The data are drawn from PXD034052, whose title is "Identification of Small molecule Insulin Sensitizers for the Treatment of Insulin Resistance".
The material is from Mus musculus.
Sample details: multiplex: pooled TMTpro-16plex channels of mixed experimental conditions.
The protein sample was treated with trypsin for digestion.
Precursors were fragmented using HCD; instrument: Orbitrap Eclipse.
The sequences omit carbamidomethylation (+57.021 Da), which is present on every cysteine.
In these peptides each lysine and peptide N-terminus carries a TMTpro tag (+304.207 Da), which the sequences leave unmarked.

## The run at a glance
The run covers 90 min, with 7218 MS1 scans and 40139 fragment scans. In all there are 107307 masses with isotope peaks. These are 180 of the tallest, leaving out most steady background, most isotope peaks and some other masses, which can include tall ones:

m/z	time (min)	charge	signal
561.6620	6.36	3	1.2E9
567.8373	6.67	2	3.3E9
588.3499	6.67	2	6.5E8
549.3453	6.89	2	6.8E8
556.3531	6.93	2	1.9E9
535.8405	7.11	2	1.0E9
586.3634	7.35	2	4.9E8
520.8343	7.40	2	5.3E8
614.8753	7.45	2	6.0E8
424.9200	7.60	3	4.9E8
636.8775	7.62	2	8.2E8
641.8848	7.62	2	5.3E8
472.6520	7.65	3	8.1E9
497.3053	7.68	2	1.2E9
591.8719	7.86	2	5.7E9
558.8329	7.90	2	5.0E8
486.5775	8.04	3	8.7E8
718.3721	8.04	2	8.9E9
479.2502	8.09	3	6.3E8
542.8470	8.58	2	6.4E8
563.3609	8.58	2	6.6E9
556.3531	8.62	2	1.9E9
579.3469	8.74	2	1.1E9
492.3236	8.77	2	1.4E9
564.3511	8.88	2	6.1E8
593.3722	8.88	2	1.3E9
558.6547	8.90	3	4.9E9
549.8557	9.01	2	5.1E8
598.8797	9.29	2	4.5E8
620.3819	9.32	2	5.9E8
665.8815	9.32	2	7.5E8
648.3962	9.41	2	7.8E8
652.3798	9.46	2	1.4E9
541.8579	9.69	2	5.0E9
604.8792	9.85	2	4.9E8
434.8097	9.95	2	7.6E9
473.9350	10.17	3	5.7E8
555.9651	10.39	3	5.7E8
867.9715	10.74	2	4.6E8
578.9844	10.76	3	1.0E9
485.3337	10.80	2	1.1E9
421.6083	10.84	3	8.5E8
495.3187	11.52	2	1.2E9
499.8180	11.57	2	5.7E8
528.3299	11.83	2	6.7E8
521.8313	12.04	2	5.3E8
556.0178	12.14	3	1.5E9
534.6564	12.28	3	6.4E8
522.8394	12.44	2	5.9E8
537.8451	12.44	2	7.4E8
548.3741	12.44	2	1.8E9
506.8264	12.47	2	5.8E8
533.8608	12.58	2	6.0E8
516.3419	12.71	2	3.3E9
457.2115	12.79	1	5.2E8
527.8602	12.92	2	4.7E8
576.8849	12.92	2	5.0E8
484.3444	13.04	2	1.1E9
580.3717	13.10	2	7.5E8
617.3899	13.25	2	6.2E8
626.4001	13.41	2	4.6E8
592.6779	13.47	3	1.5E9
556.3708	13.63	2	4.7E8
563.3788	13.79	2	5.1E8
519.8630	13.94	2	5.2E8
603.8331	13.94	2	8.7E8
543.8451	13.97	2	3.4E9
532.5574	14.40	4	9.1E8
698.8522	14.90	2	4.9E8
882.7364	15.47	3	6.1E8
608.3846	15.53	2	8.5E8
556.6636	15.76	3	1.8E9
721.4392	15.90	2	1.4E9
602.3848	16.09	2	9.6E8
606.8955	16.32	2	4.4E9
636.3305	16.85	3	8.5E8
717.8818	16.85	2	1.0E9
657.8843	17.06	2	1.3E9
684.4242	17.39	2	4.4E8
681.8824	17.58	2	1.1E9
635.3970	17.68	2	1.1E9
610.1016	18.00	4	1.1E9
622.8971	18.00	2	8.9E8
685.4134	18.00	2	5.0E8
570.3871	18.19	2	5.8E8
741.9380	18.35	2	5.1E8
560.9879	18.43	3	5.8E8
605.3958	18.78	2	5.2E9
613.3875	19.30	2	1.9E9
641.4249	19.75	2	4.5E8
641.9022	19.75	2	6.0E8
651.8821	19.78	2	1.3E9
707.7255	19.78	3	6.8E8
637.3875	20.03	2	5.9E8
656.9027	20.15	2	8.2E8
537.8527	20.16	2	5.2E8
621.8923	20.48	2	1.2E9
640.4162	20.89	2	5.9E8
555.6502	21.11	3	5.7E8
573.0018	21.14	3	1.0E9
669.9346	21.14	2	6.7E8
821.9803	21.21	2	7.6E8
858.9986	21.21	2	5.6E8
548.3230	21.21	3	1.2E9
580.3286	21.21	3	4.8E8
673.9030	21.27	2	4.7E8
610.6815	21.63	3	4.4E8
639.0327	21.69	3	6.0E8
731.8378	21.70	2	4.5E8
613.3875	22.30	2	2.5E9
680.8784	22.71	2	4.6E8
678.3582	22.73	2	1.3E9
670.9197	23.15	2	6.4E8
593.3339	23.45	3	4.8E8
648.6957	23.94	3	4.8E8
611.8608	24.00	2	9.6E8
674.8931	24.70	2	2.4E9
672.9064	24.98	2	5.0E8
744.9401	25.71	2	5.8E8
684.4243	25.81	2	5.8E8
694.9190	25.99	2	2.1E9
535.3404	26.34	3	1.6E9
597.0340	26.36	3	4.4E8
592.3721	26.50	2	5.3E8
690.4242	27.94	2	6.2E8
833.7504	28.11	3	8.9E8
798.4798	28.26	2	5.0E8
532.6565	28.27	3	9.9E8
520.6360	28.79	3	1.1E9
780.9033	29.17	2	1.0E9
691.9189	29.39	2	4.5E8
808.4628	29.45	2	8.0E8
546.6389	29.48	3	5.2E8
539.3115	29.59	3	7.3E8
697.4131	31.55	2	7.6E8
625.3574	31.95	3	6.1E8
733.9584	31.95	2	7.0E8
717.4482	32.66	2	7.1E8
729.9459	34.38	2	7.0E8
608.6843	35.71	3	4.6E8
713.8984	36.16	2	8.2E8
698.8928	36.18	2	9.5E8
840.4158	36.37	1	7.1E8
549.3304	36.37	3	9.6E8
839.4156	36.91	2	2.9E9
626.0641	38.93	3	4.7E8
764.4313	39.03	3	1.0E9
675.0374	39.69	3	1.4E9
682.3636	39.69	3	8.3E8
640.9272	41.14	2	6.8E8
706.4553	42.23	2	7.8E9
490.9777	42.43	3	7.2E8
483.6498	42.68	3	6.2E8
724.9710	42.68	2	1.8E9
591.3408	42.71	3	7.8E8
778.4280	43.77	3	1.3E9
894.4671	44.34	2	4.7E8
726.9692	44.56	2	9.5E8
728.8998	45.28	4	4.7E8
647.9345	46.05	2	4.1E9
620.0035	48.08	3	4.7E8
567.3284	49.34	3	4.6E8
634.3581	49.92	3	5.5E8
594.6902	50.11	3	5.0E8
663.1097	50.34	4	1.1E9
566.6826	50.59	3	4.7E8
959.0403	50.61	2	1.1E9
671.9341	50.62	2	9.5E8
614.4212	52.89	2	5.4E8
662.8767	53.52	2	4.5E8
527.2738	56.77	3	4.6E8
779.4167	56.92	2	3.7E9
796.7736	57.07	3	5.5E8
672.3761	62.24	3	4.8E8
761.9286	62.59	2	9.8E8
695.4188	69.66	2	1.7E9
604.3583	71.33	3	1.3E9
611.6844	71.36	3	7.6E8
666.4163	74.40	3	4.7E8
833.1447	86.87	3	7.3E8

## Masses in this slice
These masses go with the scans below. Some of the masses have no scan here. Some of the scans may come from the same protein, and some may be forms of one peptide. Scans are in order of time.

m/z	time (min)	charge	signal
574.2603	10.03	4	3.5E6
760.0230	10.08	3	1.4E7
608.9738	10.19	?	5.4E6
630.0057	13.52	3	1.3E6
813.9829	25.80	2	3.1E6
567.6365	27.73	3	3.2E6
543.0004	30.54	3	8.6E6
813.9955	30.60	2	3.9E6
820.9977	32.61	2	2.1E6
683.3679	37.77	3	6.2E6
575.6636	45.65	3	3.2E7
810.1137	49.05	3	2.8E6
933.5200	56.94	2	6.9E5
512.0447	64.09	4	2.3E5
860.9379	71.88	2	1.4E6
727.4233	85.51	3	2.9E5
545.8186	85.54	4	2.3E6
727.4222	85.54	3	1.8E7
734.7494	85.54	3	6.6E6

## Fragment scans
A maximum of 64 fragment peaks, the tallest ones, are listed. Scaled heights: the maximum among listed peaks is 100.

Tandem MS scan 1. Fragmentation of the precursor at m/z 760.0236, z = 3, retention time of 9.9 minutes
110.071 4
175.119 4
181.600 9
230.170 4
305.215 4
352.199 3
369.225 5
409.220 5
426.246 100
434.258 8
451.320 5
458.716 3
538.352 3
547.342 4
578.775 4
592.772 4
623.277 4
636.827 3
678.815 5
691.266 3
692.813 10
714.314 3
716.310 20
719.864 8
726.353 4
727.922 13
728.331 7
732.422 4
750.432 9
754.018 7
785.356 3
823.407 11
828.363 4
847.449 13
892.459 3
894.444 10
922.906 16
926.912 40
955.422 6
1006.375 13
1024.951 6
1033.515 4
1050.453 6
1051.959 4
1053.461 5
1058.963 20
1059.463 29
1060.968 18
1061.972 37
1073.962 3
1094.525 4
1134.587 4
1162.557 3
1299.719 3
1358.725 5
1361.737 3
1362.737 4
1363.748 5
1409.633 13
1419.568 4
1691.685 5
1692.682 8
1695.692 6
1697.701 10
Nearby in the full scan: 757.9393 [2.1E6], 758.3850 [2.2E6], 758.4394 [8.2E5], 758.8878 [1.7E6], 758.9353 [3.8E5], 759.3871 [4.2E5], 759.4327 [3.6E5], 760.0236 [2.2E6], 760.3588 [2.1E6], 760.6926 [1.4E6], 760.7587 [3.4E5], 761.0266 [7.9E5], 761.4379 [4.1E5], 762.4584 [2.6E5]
Matches:
1. ELGQDGEEAEAPGAGDGPPR with a sodium ion in place of a proton (+21.982 Da); the site is not settled | 90%
Matched peaks:
y1 175.119
y3 369.225
y4 426.246
y8 726.353
y9 823.407
y10 894.444
y12 1094.525
y13^2+ 623.277
y15^2+ 716.310
y19^2+ 922.906
b1 434.258
b2 547.342
b4 732.422
b5 847.449
b7 1033.515
y3-NH3 352.199
y4-NH3 409.220
precursor-H2O^3+ 754.018
tag ion 305.215

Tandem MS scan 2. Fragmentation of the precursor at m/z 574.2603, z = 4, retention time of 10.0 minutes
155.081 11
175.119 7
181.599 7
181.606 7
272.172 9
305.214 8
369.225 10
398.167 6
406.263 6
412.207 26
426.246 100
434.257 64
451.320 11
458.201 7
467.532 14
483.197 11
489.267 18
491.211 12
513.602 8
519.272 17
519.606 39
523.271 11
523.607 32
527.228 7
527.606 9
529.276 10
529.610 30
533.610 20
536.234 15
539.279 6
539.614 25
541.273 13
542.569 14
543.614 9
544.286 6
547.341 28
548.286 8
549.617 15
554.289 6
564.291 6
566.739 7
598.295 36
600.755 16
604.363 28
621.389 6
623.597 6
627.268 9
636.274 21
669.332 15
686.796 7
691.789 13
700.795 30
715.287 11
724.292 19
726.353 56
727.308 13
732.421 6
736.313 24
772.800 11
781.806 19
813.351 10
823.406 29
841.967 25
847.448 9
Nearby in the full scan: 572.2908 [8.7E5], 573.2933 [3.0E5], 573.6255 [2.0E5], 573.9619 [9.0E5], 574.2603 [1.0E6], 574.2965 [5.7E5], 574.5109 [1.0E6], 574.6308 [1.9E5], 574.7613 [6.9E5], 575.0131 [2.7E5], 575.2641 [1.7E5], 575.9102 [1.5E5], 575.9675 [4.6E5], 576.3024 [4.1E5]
Compared with scan 1, this peptide measures about 15.96 Da heavier. Recurring here: that scan's b2, b4, b5, y1, y3, y4, y8 and y9. Shifted by that mass, divided by the ion's charge: that scan's y15^2+ to 724.292.
Matches:
1. ELGQDGEEAEAPGAGDGPPR + a calcium ion in place of two protons (+37.947 Da) (site open) | 90%
Matched peaks:
y1 175.119
y2 272.172
y3 369.225
y4 426.246
y5 541.273
y6 598.295
y7 669.332
y8 726.353
y9 823.406
y9^2+ 412.207
y15^2+ 724.292
y16^2+ 781.806
b1 434.257
b2 547.341
b3 604.363
b4 732.421
b5 847.448
y15-H2O^2+ 715.287
y16-H2O^2+ 772.800
a1 406.263
int PG 155.081
int PGAGD 398.167
tag ion 305.214

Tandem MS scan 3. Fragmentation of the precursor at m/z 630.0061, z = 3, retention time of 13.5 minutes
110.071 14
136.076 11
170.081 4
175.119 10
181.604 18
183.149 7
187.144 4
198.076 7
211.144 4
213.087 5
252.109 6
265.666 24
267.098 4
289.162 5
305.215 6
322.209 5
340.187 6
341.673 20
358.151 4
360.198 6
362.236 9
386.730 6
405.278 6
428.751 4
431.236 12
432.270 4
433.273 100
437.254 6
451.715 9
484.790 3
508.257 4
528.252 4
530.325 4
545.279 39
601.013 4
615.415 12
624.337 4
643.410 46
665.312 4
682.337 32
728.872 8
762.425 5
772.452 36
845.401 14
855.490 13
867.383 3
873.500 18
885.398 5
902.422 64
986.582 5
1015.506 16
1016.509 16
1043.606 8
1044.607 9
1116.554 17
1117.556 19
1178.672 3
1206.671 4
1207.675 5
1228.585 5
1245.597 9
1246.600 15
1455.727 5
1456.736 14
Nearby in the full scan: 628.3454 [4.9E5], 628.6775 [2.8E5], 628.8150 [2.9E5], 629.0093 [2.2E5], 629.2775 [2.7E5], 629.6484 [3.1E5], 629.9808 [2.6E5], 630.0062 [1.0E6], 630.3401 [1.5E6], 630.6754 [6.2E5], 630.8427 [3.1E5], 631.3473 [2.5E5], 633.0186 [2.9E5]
Matches:
1. GAPIETLGYHNAANR | 99%
Matched peaks:
y1 175.119
y2 289.162
y3 360.198
y4 431.236
y5 545.279
y6 682.337
y6^2+ 341.673
y7 845.401
y8 902.422
y8^2+ 451.715
y9 1015.506
y9^2+ 508.257
y10 1116.554
y11 1245.597
y13 1455.727
b1 362.236
b2 433.273
b3 530.325
b4 643.410
b5 772.452
b6 873.500
b7 986.582
b8 1043.606
b9 1206.671
y5-NH3 528.252
y6-NH3 665.312
y8-NH3 885.398
b6-H2O 855.490
a2 405.278
a4 615.415
a9 1178.672
int PI-CO 183.149
int PI 211.144
int HN 252.109
int PIE 340.187
int GYH 358.151
imm(H) 110.071
imm(Y) 136.076
tag ion 305.215
y9 isotope 1016.509
b8 isotope 1044.607
y10 isotope 1117.556
b9 isotope 1207.675

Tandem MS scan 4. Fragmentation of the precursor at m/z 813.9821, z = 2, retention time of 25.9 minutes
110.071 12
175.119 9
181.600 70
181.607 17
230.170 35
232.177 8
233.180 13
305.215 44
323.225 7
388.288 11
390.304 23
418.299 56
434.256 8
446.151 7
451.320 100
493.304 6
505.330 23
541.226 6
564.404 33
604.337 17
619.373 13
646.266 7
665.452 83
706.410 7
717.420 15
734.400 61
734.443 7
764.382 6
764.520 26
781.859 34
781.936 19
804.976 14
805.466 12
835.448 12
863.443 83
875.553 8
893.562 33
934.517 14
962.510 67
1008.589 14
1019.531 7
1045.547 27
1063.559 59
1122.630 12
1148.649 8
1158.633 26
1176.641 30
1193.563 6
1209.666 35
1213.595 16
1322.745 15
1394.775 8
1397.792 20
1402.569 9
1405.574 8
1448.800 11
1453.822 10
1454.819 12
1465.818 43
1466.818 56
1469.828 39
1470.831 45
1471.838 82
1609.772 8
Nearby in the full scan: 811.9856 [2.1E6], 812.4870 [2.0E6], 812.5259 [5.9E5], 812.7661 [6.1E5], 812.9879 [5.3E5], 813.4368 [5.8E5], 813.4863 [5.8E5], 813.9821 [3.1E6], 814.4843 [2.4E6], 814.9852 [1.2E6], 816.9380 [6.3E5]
Matches:
1. LSNDEVTIK | 99%
Matched peaks:
y1 451.320
y2 564.404
y3 665.452
y4 764.520
y5 893.562
y6 1008.589
y7 1122.630
y8 1209.666
b1 418.299
b2 505.330
b3 619.373
b4 734.400
b5 863.443
b6 962.510
b7 1063.559
b8 1176.641
y5-H2O 875.553
b7-H2O 1045.547
b8-H2O 1158.633
a1 390.304
a5 835.448
a6 934.517
a8 1148.649
precursor-H2O^2+ 804.976
precursor-NH3^2+ 805.466
int SNDE 446.151
tag ion 305.215

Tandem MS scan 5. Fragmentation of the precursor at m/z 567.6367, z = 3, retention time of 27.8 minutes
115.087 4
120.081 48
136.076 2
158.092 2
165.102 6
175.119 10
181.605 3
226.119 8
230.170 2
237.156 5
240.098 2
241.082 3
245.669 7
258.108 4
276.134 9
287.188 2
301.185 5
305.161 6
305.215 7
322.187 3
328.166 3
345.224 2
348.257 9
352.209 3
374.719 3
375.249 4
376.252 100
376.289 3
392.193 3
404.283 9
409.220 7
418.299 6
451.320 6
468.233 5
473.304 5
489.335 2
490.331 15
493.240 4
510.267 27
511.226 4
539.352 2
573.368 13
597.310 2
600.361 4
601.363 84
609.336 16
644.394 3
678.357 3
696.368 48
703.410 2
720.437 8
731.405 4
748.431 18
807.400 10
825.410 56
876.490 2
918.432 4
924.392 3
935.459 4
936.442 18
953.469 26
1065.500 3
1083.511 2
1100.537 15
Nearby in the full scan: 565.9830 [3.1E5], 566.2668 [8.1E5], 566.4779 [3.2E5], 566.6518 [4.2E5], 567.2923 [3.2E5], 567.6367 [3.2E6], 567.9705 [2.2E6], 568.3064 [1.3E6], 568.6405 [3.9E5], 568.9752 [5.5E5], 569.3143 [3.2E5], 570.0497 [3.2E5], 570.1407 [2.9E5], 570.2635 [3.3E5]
Matches:
1. APQFQESVTSFR | 99%
Matched peaks:
y1 175.119
y2 322.187
y3 409.220
y4 510.267
y5 609.336
y6 696.368
y7 825.410
y8 953.469
y9 1100.537
b1 376.252
b2 473.304
b3 601.363
b4 748.431
b5 876.490
y1-NH3 158.092
y2-NH3 305.161
y3-NH3 392.193
y4-NH3 493.240
y6-H2O 678.357
y7-H2O 807.400
y8-H2O 935.459
y8-NH3 936.442
y8-H2O^2+ 468.233
y9-NH3 1083.511
b4-NH3 731.405
a1 348.257
a3 573.368
a4 720.437
int PQ 226.119
int QE-H2O 240.098
int QE 258.108
int QF 276.134
imm(F) 120.081
tag ion 305.215

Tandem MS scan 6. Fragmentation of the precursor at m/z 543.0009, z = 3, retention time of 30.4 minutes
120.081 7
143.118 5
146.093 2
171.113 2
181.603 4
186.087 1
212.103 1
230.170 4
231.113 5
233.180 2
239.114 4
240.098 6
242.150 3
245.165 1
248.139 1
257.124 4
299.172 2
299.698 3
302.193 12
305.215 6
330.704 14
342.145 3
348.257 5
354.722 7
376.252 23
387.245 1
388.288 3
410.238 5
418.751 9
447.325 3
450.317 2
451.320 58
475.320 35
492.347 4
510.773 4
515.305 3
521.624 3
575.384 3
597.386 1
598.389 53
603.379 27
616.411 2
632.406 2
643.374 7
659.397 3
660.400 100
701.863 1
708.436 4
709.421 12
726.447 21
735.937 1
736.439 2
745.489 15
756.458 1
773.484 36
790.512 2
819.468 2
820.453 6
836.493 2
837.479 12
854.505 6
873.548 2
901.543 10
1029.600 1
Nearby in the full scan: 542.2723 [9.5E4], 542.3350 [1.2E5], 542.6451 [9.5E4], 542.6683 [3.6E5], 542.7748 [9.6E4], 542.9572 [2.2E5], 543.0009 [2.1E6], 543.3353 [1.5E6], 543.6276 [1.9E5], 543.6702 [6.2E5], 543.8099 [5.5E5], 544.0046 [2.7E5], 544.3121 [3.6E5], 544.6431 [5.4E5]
Matches:
1. AVQGLQQFK | 99%
Matched peaks:
y1 451.320
y2 598.389
y2^2+ 299.698
y3 726.447
y4 854.505
b1 376.252
b2 475.320
b3 603.379
b4 660.400
b5 773.484
b6 901.543
b7 1029.600
y3-H2O 708.436
y3-NH3 709.421
y4-H2O 836.493
y4-NH3 837.479
b4-NH3 643.374
b5-NH3 756.458
a1 348.257
a2 447.325
a3 575.384
a4 632.406
a5 745.489
a6 873.548
int GL-CO 143.118
int GL 171.113
int QG 186.087
int LQ 242.150
int QQ 257.124
int QGL 299.172
imm(F) 120.081
tag ion 305.215

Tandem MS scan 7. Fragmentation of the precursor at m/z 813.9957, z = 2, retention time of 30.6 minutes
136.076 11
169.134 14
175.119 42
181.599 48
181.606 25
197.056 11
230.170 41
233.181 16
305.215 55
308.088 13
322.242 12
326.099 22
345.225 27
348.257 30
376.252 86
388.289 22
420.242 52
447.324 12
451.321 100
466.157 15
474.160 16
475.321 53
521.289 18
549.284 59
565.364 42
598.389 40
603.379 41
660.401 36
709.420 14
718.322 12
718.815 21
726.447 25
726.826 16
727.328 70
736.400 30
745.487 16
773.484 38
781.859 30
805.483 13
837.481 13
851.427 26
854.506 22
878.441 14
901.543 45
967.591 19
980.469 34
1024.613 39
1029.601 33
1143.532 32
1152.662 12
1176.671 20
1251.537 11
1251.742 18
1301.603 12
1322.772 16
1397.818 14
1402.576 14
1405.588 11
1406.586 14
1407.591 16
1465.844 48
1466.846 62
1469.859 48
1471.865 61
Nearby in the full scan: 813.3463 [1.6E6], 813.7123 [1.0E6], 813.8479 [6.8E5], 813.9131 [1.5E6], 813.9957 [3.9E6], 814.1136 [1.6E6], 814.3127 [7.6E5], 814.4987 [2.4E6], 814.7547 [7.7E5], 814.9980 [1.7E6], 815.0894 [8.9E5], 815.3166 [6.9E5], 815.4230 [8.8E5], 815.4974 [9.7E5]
Same neutral mass as scan 6, at another charge and at about the same time. The peaks in common include scan 6's b4, b5, b6, b7, y1, y2, y3 and y4.
Matches:
1. AVQGLQQFK | 99%
Matched peaks:
y1 451.321
y2 598.389
y3 726.447
y4 854.506
y5 967.591
y6 1024.613
y7 1152.662
y8 1251.742
b1 376.252
b2 475.321
b3 603.379
b4 660.401
b5 773.484
b6 901.543
b7 1029.601
b8 1176.671
y3-NH3 709.420
y4-NH3 837.481
a1 348.257
a2 447.324
a5 745.487
precursor-NH3^2+ 805.483
tag ion 305.215

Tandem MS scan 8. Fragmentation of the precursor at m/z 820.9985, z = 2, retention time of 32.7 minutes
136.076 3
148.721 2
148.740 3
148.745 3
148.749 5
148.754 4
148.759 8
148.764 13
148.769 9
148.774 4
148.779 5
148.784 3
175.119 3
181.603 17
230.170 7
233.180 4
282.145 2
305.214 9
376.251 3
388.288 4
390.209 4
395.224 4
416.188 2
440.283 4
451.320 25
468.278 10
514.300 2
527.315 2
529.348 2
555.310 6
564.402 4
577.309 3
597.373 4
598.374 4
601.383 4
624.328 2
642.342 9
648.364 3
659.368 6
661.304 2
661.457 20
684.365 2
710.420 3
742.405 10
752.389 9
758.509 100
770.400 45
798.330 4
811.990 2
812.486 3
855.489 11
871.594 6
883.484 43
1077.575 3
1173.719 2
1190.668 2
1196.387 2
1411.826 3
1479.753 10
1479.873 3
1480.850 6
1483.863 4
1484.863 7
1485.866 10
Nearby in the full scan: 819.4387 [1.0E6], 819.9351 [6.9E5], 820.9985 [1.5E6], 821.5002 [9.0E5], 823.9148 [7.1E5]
Matches:
1. YSSQLPPLK | 99%
Matched peaks:
y1 451.320
y2 564.402
y3 661.457
y4 758.509
y5 871.594
y8 1173.719
b1 468.278
b2 555.310
b3 642.342
b4 770.400
b5 883.484
b8 1190.668
b3-H2O 624.328
b4-H2O 752.389
a1 440.283
a2 527.315
a4 742.405
a5 855.489
precursor-H2O^2+ 811.990
precursor-NH3^2+ 812.486
imm(Y) 136.076
tag ion 305.214

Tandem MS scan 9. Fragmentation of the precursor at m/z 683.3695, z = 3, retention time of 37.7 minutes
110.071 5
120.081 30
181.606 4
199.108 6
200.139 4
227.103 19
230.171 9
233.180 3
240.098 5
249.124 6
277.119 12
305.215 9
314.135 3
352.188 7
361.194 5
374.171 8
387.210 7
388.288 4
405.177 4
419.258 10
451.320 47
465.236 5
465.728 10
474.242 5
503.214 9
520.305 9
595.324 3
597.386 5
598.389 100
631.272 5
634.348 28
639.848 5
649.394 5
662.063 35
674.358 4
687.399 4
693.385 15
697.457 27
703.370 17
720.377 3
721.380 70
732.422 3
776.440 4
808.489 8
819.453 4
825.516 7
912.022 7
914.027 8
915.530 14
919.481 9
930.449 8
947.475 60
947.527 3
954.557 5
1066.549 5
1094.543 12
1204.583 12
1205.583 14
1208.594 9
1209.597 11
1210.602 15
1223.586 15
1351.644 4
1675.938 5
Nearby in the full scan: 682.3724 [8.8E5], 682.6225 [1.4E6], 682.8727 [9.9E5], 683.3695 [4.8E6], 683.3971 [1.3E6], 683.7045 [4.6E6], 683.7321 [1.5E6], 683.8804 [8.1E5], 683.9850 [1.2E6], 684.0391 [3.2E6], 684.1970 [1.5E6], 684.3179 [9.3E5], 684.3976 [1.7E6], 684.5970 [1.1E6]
Matches:
1. NTNSPEFEQVFK | 99%
Matched peaks:
y1 451.320
y2 598.389
y3 697.457
y4 825.516
y5 954.557
b1 419.258
b2 520.305
b3 634.348
b4 721.380
b6 947.475
b7 1094.543
b8 1223.586
b9 1351.644
y4-NH3 808.489
b4-H2O 703.370
b6-NH3 930.449
b8-H2O 1205.583
a4 693.385
a6 919.481
a7 1066.549
int PE-CO 199.108
int PE 227.103
int EF-CO 249.124
int EF 277.119
int SPE 314.135
int PEF 374.171
int FEQ 405.177
int PEFE 503.214
int PEFEQ 631.272
imm(F) 120.081
tag ion 305.215

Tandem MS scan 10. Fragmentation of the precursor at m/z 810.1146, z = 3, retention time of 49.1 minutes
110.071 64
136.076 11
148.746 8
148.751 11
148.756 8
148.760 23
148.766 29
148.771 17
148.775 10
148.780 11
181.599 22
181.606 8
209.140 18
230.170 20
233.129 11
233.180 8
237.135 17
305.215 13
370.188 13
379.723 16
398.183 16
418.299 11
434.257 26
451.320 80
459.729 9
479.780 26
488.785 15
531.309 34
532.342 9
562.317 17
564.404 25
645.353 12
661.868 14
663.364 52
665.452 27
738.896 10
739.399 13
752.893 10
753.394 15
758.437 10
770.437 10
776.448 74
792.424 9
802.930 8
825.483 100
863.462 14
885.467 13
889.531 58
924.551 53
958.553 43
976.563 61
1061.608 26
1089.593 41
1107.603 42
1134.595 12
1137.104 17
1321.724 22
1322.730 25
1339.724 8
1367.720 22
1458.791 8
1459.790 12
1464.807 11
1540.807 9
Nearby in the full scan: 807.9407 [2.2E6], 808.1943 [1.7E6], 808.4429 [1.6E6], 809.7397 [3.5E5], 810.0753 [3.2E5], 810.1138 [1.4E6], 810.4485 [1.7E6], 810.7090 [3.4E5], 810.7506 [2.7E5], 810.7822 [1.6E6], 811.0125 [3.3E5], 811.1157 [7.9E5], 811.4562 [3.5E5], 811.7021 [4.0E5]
Matches:
1. EQTLISMPYHVCTLK | 99%
Matched peaks:
y1 451.320
y2 564.404
y3 665.452
y4 825.483
y5 924.551
y6 1061.608
y6^2+ 531.309
y8 1321.724
b1 434.257
b2 562.317
b3 663.364
b4 776.448
b5 889.531
b6 976.563
b7 1107.603
b9 1367.720
b10^2+ 752.893
b3-H2O 645.353
b4-H2O 758.437
b6-H2O 958.553
b7-H2O 1089.593
a9 1339.724
int HV-CO 209.140
int HV 237.135
int PYH 398.183
imm(H) 110.071
imm(Y) 136.076
tag ion 305.215
b10^2+ isotope 753.394
y8 isotope 1322.730

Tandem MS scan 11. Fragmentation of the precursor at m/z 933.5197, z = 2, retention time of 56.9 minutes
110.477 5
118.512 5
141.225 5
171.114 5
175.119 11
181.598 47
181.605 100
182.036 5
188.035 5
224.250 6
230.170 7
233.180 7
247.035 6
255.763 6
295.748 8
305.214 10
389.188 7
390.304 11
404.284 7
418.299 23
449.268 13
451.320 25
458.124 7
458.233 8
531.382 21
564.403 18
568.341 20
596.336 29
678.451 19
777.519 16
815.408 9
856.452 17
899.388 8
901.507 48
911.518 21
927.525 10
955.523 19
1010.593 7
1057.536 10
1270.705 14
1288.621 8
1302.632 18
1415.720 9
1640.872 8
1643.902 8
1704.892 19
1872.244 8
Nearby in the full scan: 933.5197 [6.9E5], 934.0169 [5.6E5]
Matches:
1. GSFPYVTMDIK | 99%
Matched peaks:
y1 451.320
y2 564.403
y5 911.518
y6 1010.593
y8 1270.705
b2 449.268
b3 596.336
b5 856.452
b6 955.523
b9 1302.632
b10 1415.720
a3 568.341
a6 927.525
tag ion 305.214

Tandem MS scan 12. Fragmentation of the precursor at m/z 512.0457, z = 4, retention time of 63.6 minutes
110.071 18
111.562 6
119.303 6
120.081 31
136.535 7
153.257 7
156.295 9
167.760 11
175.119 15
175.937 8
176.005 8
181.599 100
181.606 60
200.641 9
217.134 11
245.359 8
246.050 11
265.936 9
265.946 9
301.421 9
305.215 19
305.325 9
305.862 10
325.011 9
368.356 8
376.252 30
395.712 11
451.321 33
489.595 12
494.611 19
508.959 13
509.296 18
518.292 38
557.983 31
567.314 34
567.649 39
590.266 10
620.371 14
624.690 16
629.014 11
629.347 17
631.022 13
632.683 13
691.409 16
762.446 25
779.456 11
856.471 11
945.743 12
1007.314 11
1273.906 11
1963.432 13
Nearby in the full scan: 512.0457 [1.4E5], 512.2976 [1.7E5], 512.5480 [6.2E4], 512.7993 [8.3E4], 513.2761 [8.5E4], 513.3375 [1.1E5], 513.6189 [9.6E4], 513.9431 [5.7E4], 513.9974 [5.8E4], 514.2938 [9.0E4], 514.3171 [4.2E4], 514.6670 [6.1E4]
Matches: unidentified

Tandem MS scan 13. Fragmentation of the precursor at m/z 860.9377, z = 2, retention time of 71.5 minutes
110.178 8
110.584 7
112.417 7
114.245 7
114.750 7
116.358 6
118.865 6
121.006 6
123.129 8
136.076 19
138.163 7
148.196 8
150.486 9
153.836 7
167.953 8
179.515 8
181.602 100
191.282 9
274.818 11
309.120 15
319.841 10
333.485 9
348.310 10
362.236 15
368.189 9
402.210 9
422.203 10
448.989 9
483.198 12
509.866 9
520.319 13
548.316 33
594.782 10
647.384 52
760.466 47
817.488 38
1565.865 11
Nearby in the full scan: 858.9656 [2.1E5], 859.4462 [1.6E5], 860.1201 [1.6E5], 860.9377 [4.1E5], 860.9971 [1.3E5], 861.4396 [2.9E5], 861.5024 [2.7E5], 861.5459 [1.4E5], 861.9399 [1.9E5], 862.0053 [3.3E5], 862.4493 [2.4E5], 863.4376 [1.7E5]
Matches:
1. GWVLGPNNYYSF | 70%
2. something else | 30%
Matched peaks:
b1 362.236
b2 548.316
b3 647.384
b4 760.466
b5 817.488
a2 520.319
imm(Y) 136.076

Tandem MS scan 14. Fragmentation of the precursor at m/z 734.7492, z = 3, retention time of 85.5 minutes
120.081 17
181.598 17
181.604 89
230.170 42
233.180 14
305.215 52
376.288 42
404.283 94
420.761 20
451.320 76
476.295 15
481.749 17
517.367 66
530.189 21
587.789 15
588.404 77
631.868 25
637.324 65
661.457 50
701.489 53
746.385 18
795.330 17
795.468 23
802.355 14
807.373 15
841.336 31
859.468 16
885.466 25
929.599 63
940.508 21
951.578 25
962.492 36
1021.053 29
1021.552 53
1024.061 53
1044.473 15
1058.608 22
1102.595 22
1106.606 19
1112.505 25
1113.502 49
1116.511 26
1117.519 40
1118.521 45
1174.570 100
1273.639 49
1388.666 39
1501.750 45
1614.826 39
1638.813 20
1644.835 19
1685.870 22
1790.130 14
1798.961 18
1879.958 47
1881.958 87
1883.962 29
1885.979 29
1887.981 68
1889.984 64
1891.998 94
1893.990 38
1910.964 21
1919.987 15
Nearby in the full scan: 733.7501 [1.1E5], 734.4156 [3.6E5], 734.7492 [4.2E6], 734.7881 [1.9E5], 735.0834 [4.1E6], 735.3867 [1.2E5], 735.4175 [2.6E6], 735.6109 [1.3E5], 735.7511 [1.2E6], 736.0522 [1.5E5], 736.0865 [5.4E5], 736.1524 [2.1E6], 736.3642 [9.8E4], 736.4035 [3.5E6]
Matches:
1. VLALLDVPDMTQEK + a sodium ion in place of a proton (+21.982 Da) (site open) | 90%
Matched peaks:
y1 451.320
y5 940.508
y7 1174.570
y7^2+ 587.789
y8 1273.639
y8^2+ 637.324
y9 1388.666
y10 1501.750
y11 1614.826
y12 1685.870
y13 1798.961
b1 404.283
b2 517.367
b3 588.404
b4 701.489
b6 929.599
a1 376.288
tag ion 305.215

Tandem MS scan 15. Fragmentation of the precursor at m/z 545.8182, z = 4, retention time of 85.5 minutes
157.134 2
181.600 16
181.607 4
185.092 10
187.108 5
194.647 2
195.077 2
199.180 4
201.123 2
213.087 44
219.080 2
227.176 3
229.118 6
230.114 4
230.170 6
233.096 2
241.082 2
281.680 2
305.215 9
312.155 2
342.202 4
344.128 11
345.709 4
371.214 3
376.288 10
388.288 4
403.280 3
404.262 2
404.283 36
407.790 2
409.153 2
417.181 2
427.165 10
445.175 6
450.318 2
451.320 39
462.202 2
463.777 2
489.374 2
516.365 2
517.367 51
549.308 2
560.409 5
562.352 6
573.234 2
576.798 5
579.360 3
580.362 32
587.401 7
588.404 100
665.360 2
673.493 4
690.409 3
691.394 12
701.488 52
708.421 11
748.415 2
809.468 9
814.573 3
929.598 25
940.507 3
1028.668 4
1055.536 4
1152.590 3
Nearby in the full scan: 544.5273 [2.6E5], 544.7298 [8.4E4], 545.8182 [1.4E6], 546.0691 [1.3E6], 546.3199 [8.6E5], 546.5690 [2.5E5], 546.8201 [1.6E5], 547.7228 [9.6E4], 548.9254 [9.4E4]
Relative to scan 14, this peptide measures about 21.98 Da lighter. Shared peaks include scan 14's b1, b2, b3, b4, b6, y1 and y5. Shifted by that mass, divided by the ion's charge: scan 14's y7 to 1152.590, y7^2+ to 576.798.
Matches:
1. VLALLDVPDMTQEK | 99%
Matched peaks:
y1 451.320
y2 580.362
y3 708.421
y4 809.468
y5 940.507
y6 1055.536
y7 1152.590
y7^2+ 576.798
b1 404.283
b2 517.367
b3 588.404
b4 701.488
b5 814.573
b6 929.598
b7 1028.668
y2-H2O 562.352
y2-H2O^2+ 281.680
y3-H2O 690.409
y3-NH3 691.394
y3-H2O^2+ 345.709
a1 376.288
a2 489.374
a3 560.409
a4 673.493
int PD-CO 185.092
int LL-CO 199.180
int LD-CO 201.123
int PD 213.087
int LL 227.176
int LD 229.118
int TQ 230.114
int MT 233.096
int DVP 312.155
int LLD 342.202
int PDM 344.128
int PDMT 445.175
int PDMTQ 573.234
tag ion 305.215

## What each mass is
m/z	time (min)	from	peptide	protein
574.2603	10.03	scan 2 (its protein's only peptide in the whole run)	ELGQDGEEAEAPGAGDGPPR and a calcium ion in place of two protons (+37.947 Da), position not fixed by the fragments	Nelfe (rests on one peptide)
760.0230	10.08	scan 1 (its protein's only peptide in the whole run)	ELGQDGEEAEAPGAGDGPPR, carrying a sodium ion in place of a proton (+21.982 Da) at an undetermined site	Nelfe (rests on one peptide)
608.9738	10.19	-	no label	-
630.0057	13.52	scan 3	GAPIETLGYHNAANR	Rprd2
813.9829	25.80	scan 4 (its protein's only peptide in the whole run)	LSNDEVTIK	Tfg (rests on one peptide)
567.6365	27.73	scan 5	APQFQESVTSFR	Rprd2
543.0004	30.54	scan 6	AVQGLQQFK	Sec63
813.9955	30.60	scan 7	AVQGLQQFK	Sec63
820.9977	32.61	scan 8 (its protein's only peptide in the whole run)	YSSQLPPLK	Mmab (rests on one peptide)
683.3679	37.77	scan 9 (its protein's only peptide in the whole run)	NTNSPEFEQVFK	Cc2d1b (rests on one peptide)
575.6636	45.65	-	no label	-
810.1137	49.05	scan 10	EQTLISMPYHVCTLK	Sec63
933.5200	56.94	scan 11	GSFPYVTMDIK	Sec63
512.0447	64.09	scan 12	no label	-
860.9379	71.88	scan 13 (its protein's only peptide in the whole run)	GWVLGPNNYYSF (uncertain)	Psmd8, if the peptide is right (rests on one peptide)
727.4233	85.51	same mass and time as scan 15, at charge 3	VLALLDVPDMTQEK	Bpnt2
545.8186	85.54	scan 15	VLALLDVPDMTQEK	Bpnt2
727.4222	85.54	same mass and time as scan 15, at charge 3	VLALLDVPDMTQEK	Bpnt2
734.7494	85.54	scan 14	VLALLDVPDMTQEK with a sodium ion in place of a proton (+21.982 Da) (unlocalised)	Bpnt2

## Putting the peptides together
- Scans 3 and 5: 2 peptides of Regulation of nuclear pre-mRNA domain-containing protein 2 (Rprd2, Q6NXI6). These scans cover residues 1100-1114 and 1189-1200 of its 1469 residues.
- Scans 6, 7, 10 and 11: 3 peptides of Translocation protein SEC63 homolog (Sec63, Q8VHE0). These scans cover residues 373-381, 440-450 and 660-674 of its 760 residues.